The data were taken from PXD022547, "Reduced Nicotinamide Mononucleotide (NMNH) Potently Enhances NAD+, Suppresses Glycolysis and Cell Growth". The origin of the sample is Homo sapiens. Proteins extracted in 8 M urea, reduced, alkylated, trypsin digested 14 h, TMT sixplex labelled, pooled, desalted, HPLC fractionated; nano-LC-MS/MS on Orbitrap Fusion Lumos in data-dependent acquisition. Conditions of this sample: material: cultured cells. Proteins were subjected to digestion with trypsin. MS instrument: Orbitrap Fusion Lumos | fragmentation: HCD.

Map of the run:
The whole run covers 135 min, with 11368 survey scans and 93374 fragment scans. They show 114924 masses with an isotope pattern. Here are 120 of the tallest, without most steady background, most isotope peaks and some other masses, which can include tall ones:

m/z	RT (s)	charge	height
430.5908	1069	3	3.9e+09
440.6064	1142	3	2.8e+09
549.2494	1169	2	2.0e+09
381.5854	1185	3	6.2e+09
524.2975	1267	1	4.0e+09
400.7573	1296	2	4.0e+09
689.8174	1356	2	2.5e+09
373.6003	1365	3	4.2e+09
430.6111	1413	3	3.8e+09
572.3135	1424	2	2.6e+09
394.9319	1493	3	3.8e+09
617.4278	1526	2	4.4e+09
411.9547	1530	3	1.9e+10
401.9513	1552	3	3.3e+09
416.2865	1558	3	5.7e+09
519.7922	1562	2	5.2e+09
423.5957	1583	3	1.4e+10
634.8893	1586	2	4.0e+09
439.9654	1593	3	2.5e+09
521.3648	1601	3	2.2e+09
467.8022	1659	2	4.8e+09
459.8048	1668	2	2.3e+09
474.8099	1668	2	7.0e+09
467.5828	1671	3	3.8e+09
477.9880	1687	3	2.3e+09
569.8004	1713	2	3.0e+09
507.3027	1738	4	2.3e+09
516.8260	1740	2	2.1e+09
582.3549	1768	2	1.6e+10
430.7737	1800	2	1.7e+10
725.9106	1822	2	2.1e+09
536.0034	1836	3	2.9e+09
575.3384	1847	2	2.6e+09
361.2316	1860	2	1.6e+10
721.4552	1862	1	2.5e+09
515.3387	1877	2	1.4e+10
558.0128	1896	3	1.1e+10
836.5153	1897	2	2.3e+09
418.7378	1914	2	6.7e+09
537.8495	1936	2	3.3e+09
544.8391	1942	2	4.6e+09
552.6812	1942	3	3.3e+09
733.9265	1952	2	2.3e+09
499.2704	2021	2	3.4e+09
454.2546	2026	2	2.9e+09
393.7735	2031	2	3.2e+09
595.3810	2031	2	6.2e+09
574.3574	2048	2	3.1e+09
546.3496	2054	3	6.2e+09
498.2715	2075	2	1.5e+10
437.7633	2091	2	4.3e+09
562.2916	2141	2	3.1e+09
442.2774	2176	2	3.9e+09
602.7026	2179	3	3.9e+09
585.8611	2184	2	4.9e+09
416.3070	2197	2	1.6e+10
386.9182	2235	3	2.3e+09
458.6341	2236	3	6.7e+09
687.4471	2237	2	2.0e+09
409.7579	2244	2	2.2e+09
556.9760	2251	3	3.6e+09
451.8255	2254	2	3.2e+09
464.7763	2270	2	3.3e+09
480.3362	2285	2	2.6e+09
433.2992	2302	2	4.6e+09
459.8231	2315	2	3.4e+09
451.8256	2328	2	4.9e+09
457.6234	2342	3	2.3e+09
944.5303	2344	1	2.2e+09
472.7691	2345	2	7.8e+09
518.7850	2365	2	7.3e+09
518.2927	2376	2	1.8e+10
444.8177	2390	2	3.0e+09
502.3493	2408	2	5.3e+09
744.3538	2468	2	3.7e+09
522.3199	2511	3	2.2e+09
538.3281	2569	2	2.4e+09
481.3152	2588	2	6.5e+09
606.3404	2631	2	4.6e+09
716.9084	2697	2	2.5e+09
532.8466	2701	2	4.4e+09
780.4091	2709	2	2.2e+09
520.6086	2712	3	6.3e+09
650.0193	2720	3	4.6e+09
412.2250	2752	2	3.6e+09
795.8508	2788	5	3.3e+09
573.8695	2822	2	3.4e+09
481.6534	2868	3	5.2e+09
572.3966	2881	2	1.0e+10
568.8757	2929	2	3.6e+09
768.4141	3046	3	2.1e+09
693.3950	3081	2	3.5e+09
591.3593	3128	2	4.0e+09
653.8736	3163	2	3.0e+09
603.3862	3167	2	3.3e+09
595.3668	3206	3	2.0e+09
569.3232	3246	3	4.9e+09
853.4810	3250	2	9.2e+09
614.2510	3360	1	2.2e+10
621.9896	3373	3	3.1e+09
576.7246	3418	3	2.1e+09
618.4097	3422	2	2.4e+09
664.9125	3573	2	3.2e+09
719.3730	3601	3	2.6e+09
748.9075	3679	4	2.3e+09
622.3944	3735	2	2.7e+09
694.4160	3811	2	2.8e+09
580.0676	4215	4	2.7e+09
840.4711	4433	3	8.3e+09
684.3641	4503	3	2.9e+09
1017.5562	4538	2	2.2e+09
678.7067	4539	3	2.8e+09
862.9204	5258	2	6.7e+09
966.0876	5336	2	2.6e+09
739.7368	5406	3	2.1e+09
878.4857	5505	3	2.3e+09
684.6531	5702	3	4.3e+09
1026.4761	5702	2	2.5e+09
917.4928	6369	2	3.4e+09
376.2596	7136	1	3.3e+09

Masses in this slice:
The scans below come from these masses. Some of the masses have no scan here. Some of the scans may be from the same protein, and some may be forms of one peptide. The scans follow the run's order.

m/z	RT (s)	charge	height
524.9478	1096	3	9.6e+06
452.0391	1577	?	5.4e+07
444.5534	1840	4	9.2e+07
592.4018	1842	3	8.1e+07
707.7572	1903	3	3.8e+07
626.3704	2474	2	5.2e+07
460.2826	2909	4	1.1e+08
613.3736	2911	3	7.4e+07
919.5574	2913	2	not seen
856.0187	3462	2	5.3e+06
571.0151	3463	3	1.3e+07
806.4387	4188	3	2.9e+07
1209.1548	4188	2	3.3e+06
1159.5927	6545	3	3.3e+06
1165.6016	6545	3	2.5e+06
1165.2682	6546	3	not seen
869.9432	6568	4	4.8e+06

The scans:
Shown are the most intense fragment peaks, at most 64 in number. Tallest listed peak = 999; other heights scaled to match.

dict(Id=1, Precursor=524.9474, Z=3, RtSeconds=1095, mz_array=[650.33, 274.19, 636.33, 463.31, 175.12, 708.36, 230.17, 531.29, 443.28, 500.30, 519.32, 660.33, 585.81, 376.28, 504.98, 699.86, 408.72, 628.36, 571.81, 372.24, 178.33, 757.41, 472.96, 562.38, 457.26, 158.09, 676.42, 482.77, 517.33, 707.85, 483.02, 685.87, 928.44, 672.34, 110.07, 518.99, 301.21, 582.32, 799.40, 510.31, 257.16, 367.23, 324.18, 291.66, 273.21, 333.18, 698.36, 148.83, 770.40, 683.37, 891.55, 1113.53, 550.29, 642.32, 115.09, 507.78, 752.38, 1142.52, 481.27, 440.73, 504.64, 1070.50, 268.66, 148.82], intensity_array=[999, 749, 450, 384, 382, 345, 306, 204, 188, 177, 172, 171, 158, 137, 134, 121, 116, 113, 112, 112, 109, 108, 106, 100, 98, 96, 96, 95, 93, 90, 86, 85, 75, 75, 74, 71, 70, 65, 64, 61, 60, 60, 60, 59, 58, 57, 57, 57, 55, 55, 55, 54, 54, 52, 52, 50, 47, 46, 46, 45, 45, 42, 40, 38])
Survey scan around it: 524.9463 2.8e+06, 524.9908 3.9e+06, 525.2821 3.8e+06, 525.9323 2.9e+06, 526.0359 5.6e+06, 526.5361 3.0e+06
Best candidate: (tmt)-AAAGQEREGAEVR
Match probability: 99%
Source protein: EH domain-binding protein 1-like protein 1 (EHBP1L1, Q8N3D4)
Peaks accounted for: 158.09 = y1-NH3, 175.12 = y1, 230.17 = cleaved tag, 257.16 = y2-NH3, 273.21 = a1, 274.19 = y2, 301.21 = b1, 372.24 = b2, 408.72 = y7++, 443.28 = b3, 457.26 = b7++, 500.30 = b4, 531.29 = y5, 550.29 = b9++, 585.81 = b10++, 628.36 = b5, 642.32 = y6-H2O, 650.33 = b11++, 660.33 = y6, 699.86 = b12++, 757.41 = b6, 799.40 = y7-NH3, 928.44 = y8-NH3, 1113.53 = y10-NH3

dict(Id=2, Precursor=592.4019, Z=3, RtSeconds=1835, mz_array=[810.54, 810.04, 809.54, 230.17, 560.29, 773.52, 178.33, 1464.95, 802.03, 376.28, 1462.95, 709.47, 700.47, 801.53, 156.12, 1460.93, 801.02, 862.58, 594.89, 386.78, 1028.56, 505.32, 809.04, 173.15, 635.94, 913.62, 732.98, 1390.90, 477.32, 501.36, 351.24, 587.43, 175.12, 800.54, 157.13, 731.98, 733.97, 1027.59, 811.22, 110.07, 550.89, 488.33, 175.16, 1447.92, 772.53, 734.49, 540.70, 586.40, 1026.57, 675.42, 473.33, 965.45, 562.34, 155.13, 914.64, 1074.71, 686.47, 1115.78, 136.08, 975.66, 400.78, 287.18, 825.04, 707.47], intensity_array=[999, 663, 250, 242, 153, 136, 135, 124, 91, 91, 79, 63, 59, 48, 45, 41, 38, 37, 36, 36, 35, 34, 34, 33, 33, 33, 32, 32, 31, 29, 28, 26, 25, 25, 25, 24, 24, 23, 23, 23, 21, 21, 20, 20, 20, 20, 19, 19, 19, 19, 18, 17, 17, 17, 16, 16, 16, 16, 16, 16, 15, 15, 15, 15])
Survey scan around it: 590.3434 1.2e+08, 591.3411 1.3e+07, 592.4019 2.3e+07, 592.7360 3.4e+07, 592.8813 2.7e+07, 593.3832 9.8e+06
Best candidate: (tmt)-GGK(tmt)VIK(tmt)EK(tmt)
Match probability: 90%
Source protein: Vesicular glutamate transporter 2 (SLC17A6, Q9P2U8)
Peaks accounted for: 230.17 = cleaved tag, 351.24 = b3++, 376.28 = y1, 400.78 = b4++, 488.33 = y4++, 505.32 = y2, 586.40 = precursor-H2O+++, 635.94 = b6++, 700.47 = b7++, 800.54 = b4, 862.58 = y3, 913.62 = b5, 975.66 = y4

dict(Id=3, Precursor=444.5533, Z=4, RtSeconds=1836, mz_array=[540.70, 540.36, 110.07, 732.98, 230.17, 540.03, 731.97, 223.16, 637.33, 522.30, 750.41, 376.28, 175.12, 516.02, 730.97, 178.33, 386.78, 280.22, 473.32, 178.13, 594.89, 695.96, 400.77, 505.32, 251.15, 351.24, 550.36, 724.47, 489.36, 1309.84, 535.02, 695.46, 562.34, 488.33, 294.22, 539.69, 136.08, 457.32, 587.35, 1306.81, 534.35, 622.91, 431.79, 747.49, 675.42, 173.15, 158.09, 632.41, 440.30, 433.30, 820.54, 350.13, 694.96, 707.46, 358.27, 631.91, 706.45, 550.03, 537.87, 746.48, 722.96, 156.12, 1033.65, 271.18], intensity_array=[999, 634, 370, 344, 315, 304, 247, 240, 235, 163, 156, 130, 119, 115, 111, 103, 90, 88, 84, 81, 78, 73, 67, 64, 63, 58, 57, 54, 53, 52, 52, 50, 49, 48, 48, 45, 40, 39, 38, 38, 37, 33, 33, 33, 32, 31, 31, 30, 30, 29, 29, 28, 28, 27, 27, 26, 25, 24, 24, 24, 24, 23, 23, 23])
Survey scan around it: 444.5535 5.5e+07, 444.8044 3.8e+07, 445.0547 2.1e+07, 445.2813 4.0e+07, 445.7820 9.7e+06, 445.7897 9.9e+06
Same neutral mass as scan 2, in a different charge state and at about the same time. Shared peaks include scan 2's b3++, b4++, y1, y2 and y4++.
Best candidate: (tmt)-GGK(tmt)VIK(tmt)EK(tmt)
Match probability: 90%
Source protein: Vesicular glutamate transporter 2 (SLC17A6, Q9P2U8)
Peaks accounted for: 230.17 = cleaved tag, 351.24 = b3++, 358.27 = y1-H2O, 376.28 = y1, 400.77 = b4++, 431.79 = y3++, 440.30 = precursor-NH3++++, 457.32 = b5++, 488.33 = y4++, 505.32 = y2, 537.87 = y5++

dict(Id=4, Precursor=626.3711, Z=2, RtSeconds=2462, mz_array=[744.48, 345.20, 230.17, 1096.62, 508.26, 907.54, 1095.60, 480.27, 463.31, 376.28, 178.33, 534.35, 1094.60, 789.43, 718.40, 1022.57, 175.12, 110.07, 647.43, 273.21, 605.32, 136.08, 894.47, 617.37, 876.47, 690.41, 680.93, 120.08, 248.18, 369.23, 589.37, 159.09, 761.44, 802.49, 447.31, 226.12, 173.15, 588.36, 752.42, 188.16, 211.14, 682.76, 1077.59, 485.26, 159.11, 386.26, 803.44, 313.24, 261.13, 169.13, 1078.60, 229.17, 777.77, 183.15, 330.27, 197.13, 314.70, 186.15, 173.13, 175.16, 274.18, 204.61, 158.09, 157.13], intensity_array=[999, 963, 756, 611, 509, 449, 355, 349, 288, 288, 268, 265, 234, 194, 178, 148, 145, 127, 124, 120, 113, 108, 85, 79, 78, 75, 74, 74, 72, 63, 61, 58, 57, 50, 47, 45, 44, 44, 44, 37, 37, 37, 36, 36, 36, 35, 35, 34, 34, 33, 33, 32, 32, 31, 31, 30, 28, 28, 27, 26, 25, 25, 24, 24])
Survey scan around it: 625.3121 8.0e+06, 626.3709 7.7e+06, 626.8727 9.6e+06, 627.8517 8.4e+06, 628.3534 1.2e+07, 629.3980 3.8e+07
Best candidate: (tmt)-DYPLASK(tmt)
Match probability: 99%
Source protein: Inosine-5'-monophosphate dehydrogenase 2 (IMPDH2, P12268) (or a close relative)
Peaks accounted for: 136.08 = immonium Y, 183.15 = PL-CO internal, 211.14 = PL internal, 230.17 = cleaved tag, 345.20 = b1, 376.28 = y1, 463.31 = y2, 480.27 = a2, 508.26 = b2, 534.35 = y3, 605.32 = b3, 617.37 = precursor-H2O++, 647.43 = y4, 690.41 = a4, 718.40 = b4, 744.48 = y5, 761.44 = a5, 789.43 = b5, 876.47 = b6, 907.54 = y6

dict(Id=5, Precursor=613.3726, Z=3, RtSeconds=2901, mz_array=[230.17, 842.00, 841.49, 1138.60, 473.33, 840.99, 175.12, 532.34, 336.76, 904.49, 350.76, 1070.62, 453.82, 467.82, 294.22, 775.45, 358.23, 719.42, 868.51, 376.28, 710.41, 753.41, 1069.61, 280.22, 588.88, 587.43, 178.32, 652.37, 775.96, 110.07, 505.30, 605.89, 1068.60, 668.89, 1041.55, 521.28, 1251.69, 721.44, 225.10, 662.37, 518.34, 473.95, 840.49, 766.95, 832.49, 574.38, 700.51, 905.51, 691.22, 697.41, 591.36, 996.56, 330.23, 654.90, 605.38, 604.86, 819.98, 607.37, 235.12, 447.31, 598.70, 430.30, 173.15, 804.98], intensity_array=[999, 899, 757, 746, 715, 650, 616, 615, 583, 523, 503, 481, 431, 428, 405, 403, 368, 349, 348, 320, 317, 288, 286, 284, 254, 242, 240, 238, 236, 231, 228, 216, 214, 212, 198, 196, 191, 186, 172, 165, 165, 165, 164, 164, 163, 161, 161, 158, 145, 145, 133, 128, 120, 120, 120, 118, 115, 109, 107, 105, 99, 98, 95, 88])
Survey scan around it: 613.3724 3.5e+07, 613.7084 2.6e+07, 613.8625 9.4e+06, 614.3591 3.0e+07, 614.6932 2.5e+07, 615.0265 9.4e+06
Best candidate: (tmt)-K(tmt)LPHELC(cam)TLIR
Match probability: 99%
Source protein: Mitochondrial-processing peptidase subunit alpha (PMPCA, Q10713)
Peaks accounted for: 110.07 = immonium H, 175.12 = y1, 230.17 = cleaved tag, 294.22 = b1++, 350.76 = b2++, 467.82 = b4++, 521.28 = y8++, 532.34 = b5++, 587.43 = b1, 588.88 = b6++, 607.37 = precursor-H2O+++, 662.37 = y5, 668.89 = b7++, 700.51 = b2, 710.41 = b8-H2O++, 719.42 = b8++, 766.95 = b9-H2O++, 775.45 = y6, 775.96 = b9++, 904.49 = y7, 1041.55 = y8, 1138.60 = y9, 1251.69 = y10

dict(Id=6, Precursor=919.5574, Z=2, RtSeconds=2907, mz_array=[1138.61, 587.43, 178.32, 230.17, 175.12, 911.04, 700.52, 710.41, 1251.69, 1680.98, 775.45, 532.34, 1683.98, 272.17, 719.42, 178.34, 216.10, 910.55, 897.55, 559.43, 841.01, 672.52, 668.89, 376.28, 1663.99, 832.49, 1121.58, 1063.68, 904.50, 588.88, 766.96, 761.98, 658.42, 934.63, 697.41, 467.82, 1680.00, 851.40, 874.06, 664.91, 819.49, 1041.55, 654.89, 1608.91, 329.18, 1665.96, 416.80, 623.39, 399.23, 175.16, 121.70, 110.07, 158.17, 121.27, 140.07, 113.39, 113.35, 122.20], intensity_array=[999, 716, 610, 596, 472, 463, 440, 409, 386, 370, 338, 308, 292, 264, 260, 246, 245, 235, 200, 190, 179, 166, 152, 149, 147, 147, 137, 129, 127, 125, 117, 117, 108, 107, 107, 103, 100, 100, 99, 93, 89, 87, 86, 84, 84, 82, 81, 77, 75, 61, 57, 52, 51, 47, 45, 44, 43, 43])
The same neutral mass as scan 5, in a different charge state and at about the same time. Shared peaks include that scan's b7++, b8++, y1, y6, y7, y8, y9 and y10.
Best candidate: (tmt)-K(tmt)LPHELC(cam)TLIR
Match probability: 99%
Source protein: Mitochondrial-processing peptidase subunit alpha (PMPCA, Q10713)
Peaks accounted for: 110.07 = immonium H, 175.12 = y1, 230.17 = cleaved tag, 532.34 = b5++, 559.43 = a1, 587.43 = b1, 588.88 = b6++, 668.89 = b7++, 672.52 = a2, 700.52 = b2, 710.41 = b8-H2O++, 719.42 = b8++, 766.96 = b9-H2O++, 775.45 = y6, 832.49 = b10++, 904.50 = y7, 910.55 = precursor-H2O++, 911.04 = precursor-NH3++, 934.63 = b4, 1041.55 = y8, 1063.68 = b5, 1121.58 = y9-NH3, 1138.61 = y9, 1251.69 = y10, 1663.99 = b10

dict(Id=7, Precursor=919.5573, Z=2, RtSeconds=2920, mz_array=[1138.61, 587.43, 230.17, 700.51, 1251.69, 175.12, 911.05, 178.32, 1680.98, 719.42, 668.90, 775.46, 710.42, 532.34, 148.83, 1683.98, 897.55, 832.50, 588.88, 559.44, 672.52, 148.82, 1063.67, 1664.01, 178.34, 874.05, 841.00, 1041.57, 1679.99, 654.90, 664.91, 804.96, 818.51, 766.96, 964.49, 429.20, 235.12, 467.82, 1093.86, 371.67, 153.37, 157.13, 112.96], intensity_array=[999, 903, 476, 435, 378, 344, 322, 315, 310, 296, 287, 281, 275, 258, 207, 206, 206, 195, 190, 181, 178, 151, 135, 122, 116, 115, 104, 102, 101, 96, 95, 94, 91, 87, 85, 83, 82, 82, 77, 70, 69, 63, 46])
The same precursor as scan 6 and at about the same time. Recurring here: scan 6's b8++, b10, b10++, y1, y6, y8, y9 and y10.
Best candidate: (tmt)-K(tmt)LPHELC(cam)TLIR
Match probability: 99%
Source protein: Mitochondrial-processing peptidase subunit alpha (PMPCA, Q10713)
Peaks accounted for: 175.12 = y1, 230.17 = cleaved tag, 235.12 = PH internal, 532.34 = b5++, 559.44 = a1, 587.43 = b1, 588.88 = b6++, 668.90 = b7++, 672.52 = a2, 700.51 = b2, 710.42 = b8-H2O++, 719.42 = b8++, 766.96 = b9-H2O++, 775.46 = y6, 832.50 = b10++, 911.05 = precursor-NH3++, 1041.57 = y8, 1063.67 = b5, 1138.61 = y9, 1251.69 = y10, 1664.01 = b10

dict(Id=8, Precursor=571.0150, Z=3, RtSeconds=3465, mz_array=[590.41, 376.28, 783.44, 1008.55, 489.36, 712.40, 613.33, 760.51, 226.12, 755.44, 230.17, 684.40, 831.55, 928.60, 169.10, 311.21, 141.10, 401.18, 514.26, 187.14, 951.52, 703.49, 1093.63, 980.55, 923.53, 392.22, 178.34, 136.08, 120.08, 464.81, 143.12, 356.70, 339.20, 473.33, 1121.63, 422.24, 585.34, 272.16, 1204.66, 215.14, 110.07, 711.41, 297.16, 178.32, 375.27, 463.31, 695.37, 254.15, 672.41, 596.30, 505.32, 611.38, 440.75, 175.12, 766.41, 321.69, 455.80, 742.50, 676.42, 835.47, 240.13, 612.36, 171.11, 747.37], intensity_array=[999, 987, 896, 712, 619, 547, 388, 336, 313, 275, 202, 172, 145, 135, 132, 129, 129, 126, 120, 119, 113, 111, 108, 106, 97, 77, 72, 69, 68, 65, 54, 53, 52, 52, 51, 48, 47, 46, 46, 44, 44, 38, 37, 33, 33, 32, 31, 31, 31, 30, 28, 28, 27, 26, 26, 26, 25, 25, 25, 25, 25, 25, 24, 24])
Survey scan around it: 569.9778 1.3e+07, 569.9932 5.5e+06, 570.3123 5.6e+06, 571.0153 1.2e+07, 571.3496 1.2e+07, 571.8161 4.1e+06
Best candidate: REDLVVAPAGITLK(tmt)
Match probability: 99%
Source protein: Inosine-5'-monophosphate dehydrogenase 2 (IMPDH2, P12268)
Peaks accounted for: 141.10 = AP-CO internal, 143.12 = VA-CO internal, 169.10 = AP internal, 171.11 = VA internal, 187.14 = IT-CO internal, 215.14 = IT internal, 226.12 = PAG internal, 230.17 = cleaved tag, 240.13 = APA internal, 297.16 = APAG internal, 339.20 = VAPA internal, 356.70 = b6++, 376.28 = y1, 392.22 = b7++, 401.18 = b3, 440.75 = b8++, 455.80 = y7-H2O++, 464.81 = y7++, 489.36 = y2, 514.26 = b4, 585.34 = a5, 590.41 = y3, 596.30 = b5-NH3, 613.33 = b5, 684.40 = a6, 695.37 = b6-NH3, 703.49 = y4, 712.40 = b6, 742.50 = y5-H2O, 755.44 = a7, 760.51 = y5, 766.41 = b7-NH3, 783.44 = b7, 831.55 = y6, 923.53 = a9, 928.60 = y7, 951.52 = b9, 980.55 = a10, 1008.55 = b10, 1093.63 = a11, 1121.63 = b11, 1204.66 = b12-H2O

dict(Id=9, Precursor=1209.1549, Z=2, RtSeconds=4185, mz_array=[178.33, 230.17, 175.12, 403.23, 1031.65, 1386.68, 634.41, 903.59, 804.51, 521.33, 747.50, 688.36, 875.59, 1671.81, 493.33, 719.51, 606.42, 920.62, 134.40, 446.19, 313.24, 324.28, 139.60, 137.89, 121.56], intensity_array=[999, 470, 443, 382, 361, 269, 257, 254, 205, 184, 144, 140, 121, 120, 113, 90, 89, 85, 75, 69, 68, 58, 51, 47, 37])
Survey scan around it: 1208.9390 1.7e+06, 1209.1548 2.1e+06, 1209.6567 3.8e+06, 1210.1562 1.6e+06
Best candidate: K(tmt)YLLGVQPAWGSAEAVDIDR
Match probability: 85%
Could also be: (tmt)-KYLLGVQPAWGSAEAVDIDR (prob. 5%)
Source protein: Mitochondrial-processing peptidase subunit alpha (PMPCA, Q10713)
Peaks accounted for, assuming the first: 175.12 = y1, 230.17 = cleaved tag, 403.23 = y3, 493.33 = a2, 521.33 = b2, 606.42 = a3, 634.41 = b3, 688.36 = y6, 719.51 = a4, 747.50 = b4, 804.51 = b5, 875.59 = a6, 903.59 = b6, 1031.65 = b7, 1386.68 = y13

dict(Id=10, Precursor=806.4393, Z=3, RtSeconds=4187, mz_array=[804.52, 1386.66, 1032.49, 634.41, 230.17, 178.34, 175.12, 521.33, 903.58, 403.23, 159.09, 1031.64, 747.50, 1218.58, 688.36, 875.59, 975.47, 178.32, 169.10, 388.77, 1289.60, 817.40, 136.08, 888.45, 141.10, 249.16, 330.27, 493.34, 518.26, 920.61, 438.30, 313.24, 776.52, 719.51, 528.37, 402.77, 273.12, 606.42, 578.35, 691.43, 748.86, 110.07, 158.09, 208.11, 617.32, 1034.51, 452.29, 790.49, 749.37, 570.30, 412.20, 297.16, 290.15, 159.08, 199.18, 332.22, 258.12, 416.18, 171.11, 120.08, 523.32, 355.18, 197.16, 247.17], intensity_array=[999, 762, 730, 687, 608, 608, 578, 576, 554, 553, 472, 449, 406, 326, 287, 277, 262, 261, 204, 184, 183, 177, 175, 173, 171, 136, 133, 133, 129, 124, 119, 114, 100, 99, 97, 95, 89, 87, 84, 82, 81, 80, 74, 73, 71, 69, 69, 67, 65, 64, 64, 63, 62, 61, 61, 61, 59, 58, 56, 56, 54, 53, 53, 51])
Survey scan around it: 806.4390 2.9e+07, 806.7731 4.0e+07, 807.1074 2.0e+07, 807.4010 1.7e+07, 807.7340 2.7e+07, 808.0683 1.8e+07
The same neutral mass as scan 9, in a different charge state and at about the same time. Recurring here: that scan's b4, b5, b6, b7, y1, y3, y6 and y13.
Best candidate: K(tmt)YLLGVQPAWGSAEAVDIDR
Match probability: 95%
Source protein: Mitochondrial-processing peptidase subunit alpha (PMPCA, Q10713)
Peaks accounted for: 136.08 = immonium Y, 141.10 = PA-CO internal, 158.09 = y1-NH3, 159.08 = SA internal, 159.09 = immonium W, 169.10 = PA internal, 171.11 = LG internal, 175.12 = y1, 230.17 = cleaved tag, 258.12 = AW internal, 273.12 = y2-NH3, 290.15 = y2, 297.16 = QPA internal, 330.27 = a1, 355.18 = PAW internal, 402.77 = b5++, 403.23 = y3, 412.20 = PAWG internal, 452.29 = b6++, 493.34 = a2, 518.26 = y4, 521.33 = b2, 606.42 = a3, 617.32 = y5, 634.41 = b3, 688.36 = y6, 719.51 = a4, 747.50 = b4, 748.86 = y14-H2O++, 776.52 = a5, 804.52 = b5, 817.40 = y7, 875.59 = a6, 888.45 = y8, 903.58 = b6, 975.47 = y9, 1031.64 = b7, 1032.49 = y10, 1218.58 = y11, 1289.60 = y12, 1386.66 = y13

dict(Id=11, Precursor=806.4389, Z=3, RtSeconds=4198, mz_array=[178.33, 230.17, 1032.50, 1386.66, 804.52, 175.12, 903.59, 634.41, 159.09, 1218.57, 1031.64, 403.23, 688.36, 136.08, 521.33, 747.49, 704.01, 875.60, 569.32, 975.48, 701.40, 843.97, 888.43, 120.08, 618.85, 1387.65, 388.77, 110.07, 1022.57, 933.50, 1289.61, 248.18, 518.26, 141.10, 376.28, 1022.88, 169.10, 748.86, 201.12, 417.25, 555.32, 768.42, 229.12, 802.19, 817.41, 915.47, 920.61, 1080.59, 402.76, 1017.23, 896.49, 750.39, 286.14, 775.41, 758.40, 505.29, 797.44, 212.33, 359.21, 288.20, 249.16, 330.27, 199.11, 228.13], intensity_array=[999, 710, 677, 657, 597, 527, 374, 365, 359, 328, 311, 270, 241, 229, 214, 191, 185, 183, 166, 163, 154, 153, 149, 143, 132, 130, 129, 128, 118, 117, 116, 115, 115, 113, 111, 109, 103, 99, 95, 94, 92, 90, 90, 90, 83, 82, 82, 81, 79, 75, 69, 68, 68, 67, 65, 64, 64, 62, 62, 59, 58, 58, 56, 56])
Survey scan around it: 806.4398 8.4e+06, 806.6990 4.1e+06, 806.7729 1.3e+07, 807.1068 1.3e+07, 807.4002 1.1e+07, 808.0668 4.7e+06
The same neutral mass as scan 9, at another charge and at about the same time. The peaks in common include that scan's b4, b5, b6, b7, y1, y3, y6 and y13.
Best candidate: K(tmt)YLLGVQPAWGSAEAVDIDR
Match probability: 98%
Source protein: Mitochondrial-processing peptidase subunit alpha (PMPCA, Q10713)
Peaks accounted for: 136.08 = immonium Y, 141.10 = PA-CO internal, 159.09 = immonium W, 169.10 = PA internal, 175.12 = y1, 201.12 = DI-CO internal, 228.13 = VQ internal, 229.12 = DI internal, 230.17 = cleaved tag, 330.27 = a1, 402.76 = b5++, 403.23 = y3, 518.26 = y4, 521.33 = b2, 634.41 = b3, 688.36 = y6, 747.49 = b4, 748.86 = y14-H2O++, 804.52 = b5, 817.41 = y7, 875.60 = a6, 888.43 = y8, 903.59 = b6, 975.48 = y9, 1031.64 = b7, 1032.50 = y10, 1218.57 = y11, 1289.61 = y12, 1386.66 = y13

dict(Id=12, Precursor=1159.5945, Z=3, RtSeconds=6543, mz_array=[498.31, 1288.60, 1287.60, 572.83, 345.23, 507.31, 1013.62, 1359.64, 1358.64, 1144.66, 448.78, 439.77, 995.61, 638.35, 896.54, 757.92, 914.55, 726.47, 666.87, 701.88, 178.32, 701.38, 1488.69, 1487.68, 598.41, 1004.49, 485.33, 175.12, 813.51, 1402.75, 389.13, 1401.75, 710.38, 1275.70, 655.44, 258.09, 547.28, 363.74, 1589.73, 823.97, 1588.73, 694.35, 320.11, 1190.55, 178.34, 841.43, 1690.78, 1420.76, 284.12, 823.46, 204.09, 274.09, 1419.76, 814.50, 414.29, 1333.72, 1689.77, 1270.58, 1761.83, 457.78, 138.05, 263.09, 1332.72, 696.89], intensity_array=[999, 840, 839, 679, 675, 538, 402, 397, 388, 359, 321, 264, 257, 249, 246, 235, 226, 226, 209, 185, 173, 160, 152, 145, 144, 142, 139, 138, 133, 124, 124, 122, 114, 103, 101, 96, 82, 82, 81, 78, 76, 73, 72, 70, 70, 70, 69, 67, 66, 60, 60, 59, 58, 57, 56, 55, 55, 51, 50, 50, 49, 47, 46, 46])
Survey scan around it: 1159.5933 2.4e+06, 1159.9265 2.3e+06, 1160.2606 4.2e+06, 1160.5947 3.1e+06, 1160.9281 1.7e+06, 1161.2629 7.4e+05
Best candidate: (tmt)-ALALGASTVMMGSLLAATTEAPGEYFFSDGIR
Match probability: 99%
Source protein: Inosine-5'-monophosphate dehydrogenase 2 (IMPDH2, P12268)
Peaks accounted for: 175.12 = y1, 263.09 = MM internal, 284.12 = PGE internal, 320.11 = MMG internal, 345.23 = y3, 414.29 = b2, 485.33 = b3, 547.28 = y5, 598.41 = b4, 655.44 = b5, 694.35 = y6, 726.47 = b6, 813.51 = b7, 841.43 = y7, 896.54 = b8-H2O, 914.55 = b8, 995.61 = b9-H2O, 1004.49 = y8, 1013.62 = b9, 1144.66 = b10, 1190.55 = y10, 1270.58 = y11-NH3, 1275.70 = b11, 1287.60 = y11, 1288.60 = y11 isotope, 1332.72 = b12, 1333.72 = b12 isotope, 1358.64 = y12, 1359.64 = y12 isotope, 1401.75 = b13-H2O, 1402.75 = b13-H2O isotope, 1419.76 = b13, 1420.76 = b13 isotope, 1487.68 = y13, 1488.69 = y13 isotope, 1588.73 = y14, 1589.73 = y14 isotope, 1689.77 = y15, 1690.78 = y15 isotope

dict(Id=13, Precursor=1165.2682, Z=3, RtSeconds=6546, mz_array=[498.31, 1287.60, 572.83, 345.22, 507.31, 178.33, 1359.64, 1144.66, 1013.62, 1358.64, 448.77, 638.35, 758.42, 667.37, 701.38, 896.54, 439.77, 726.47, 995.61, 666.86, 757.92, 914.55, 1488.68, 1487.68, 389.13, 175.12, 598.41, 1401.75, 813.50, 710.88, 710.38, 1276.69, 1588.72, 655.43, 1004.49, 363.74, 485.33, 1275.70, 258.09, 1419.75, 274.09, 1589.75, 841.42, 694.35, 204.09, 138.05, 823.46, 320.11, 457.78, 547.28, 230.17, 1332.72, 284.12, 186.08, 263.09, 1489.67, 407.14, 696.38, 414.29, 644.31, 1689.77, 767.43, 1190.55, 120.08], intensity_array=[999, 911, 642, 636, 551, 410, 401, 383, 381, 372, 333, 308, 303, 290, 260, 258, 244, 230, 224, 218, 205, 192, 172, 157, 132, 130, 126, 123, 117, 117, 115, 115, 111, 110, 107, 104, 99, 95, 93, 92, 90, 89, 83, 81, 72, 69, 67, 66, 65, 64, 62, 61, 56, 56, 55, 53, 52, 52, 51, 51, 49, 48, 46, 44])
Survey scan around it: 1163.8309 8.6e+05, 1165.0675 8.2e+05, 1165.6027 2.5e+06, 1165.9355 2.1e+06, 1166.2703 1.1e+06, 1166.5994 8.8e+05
Best candidate: (tmt)-ALALGASTVMMGSLLAATTEAP(ox)GEYFFSDGIR as its M+1 isotope
Match probability: 80%
Could also be: (tmt)-ALALGASTVMM(ox)GSLLAATTEAPGEYFFSDGIR as its M+1 isotope (prob. 10%)
Source protein: Inosine-5'-monophosphate dehydrogenase 2 (IMPDH2, P12268)
Peaks accounted for, assuming the first: 120.08 = immonium F, 175.12 = y1, 230.17 = cleaved tag, 320.11 = MMG internal, 345.22 = y3, 407.14 = MMGS internal, 414.29 = b2, 485.33 = b3, 547.28 = y5, 598.41 = b4, 655.43 = b5, 694.35 = y6, 726.47 = b6, 813.50 = b7, 841.42 = y7, 896.54 = b8-H2O, 914.55 = b8, 995.61 = b9-H2O, 1004.49 = y8, 1013.62 = b9, 1144.66 = b10, 1190.55 = y10, 1275.70 = b11, 1276.69 = b11 isotope, 1332.72 = b12, 1401.75 = b13-H2O, 1419.75 = b13

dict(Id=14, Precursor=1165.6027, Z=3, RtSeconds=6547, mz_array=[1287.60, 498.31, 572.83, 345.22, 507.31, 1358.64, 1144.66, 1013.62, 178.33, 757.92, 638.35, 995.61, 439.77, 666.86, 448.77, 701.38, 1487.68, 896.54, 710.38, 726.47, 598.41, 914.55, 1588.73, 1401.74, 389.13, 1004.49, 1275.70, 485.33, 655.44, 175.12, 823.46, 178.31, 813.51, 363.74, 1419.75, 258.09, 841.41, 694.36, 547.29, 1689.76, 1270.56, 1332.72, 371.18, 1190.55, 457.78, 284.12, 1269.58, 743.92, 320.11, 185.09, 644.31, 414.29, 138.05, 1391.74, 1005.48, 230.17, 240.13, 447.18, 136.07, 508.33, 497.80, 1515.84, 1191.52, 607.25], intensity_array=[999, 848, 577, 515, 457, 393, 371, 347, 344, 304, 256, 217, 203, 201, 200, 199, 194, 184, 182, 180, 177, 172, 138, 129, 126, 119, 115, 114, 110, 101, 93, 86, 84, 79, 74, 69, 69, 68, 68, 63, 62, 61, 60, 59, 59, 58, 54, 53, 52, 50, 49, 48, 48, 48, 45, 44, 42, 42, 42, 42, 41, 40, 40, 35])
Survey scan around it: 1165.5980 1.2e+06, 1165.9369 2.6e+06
Best candidate: (tmt)-ALALGASTVMM(ox)GSLLAATTEAPGEYFFSDGIR as its M+2 isotope
Match probability: 45%
Could also be: (tmt)-ALALGASTVMMGSLLAATTEAP(ox)GEYFFSDGIR as its M+2 isotope (prob. 40%)
Source protein: Inosine-5'-monophosphate dehydrogenase 2 (IMPDH2, P12268)
Peaks accounted for, assuming the first: 136.07 = immonium Y, 175.12 = y1, 230.17 = cleaved tag, 284.12 = PGE internal, 345.22 = y3, 414.29 = b2, 485.33 = b3, 547.29 = y5, 598.41 = b4, 644.31 = y11++, 655.44 = b5, 694.36 = y6, 726.47 = b6, 813.51 = b7, 841.41 = y7, 896.54 = b8-H2O, 914.55 = b8, 995.61 = b9-H2O, 1004.49 = y8, 1013.62 = b9, 1144.66 = b10, 1190.55 = y10, 1269.58 = y11-H2O, 1270.56 = y11-NH3, 1287.60 = y11, 1358.64 = y12, 1487.68 = y13, 1588.73 = y14, 1689.76 = y15

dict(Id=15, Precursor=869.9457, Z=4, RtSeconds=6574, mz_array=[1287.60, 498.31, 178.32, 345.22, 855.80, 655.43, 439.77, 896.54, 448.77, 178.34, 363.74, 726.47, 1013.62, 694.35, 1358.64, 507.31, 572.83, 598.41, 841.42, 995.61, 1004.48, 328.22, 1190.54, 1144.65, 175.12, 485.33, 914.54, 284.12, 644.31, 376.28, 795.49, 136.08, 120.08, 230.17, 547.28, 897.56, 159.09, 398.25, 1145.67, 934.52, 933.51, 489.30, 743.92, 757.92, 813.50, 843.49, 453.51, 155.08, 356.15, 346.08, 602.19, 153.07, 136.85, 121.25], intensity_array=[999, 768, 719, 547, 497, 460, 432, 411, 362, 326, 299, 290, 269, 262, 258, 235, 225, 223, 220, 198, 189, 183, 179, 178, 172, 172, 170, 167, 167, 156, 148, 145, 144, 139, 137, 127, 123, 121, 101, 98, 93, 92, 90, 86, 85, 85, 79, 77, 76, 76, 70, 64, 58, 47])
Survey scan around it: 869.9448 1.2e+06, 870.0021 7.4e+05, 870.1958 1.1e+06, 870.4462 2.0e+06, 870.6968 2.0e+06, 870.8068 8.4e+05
Same neutral mass as scan 12, at another charge. Recurring here: scan 12's y3, y5, y6, y7, y8, y10, y11 and y12.
Best candidate: (tmt)-ALALGASTVMMGSLLAATTEAPGEYFFSDGIR
Match probability: 99%
Source protein: Inosine-5'-monophosphate dehydrogenase 2 (IMPDH2, P12268)
Peaks accounted for: 120.08 = immonium F, 136.08 = immonium Y, 155.08 = PG internal, 175.12 = y1, 230.17 = cleaved tag, 284.12 = PGE internal, 345.22 = y3, 485.33 = b3, 547.28 = y5, 598.41 = b4, 644.31 = y11++, 655.43 = b5, 694.35 = y6, 726.47 = b6, 795.49 = b7-H2O, 813.50 = b7, 841.42 = y7, 896.54 = b8-H2O, 914.54 = b8, 995.61 = b9-H2O, 1004.48 = y8, 1013.62 = b9, 1144.65 = b10, 1190.54 = y10, 1287.60 = y11, 1358.64 = y12

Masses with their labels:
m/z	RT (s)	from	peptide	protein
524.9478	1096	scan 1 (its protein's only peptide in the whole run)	(tmt)-AAAGQEREGAEVR	EHBP1L1 (rests on one peptide)
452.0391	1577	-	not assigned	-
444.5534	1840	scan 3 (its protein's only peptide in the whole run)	(tmt)-GGK(tmt)VIK(tmt)EK(tmt)	SLC17A6 (rests on one peptide)
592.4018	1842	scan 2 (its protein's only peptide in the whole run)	(tmt)-GGK(tmt)VIK(tmt)EK(tmt)	SLC17A6 (rests on one peptide)
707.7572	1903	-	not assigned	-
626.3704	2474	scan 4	(tmt)-DYPLASK(tmt)	IMPDH2 (or a close relative)
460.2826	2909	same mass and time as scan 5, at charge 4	(tmt)-K(tmt)LPHELC(cam)TLIR	PMPCA
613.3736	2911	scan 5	(tmt)-K(tmt)LPHELC(cam)TLIR	PMPCA
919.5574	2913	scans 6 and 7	(tmt)-K(tmt)LPHELC(cam)TLIR	PMPCA
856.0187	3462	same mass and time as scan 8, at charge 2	REDLVVAPAGITLK(tmt)	IMPDH2
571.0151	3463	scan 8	REDLVVAPAGITLK(tmt)	IMPDH2
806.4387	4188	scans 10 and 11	K(tmt)YLLGVQPAWGSAEAVDIDR	PMPCA
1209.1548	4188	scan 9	K(tmt)YLLGVQPAWGSAEAVDIDR (site uncertain)	PMPCA
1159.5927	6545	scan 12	(tmt)-ALALGASTVMMGSLLAATTEAPGEYFFSDGIR	IMPDH2
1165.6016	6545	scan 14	(tmt)-ALALGASTVMM(ox)GSLLAATTEAPGEYFFSDGIR as its M+2 isotope (site uncertain)	IMPDH2
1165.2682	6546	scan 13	(tmt)-ALALGASTVMMGSLLAATTEAP(ox)GEYFFSDGIR as its M+1 isotope (site uncertain)	IMPDH2
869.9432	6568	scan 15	(tmt)-ALALGASTVMMGSLLAATTEAPGEYFFSDGIR	IMPDH2

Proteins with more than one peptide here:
- Scans 4, 8, 12, 13, 14 and 15: 3 peptides of Inosine-5'-monophosphate dehydrogenase 2 (IMPDH2, P12268). These scans cover residues 182-195, 232-238 and 376-407 of its 514 residues. 1 of the peptides could also come from a close relative.
- Scans 5, 6, 7, 9, 10 and 11: 2 peptides of Mitochondrial-processing peptidase subunit alpha (PMPCA, Q10713). These scans cover residues 269-288 and 460-470 of its 525 residues.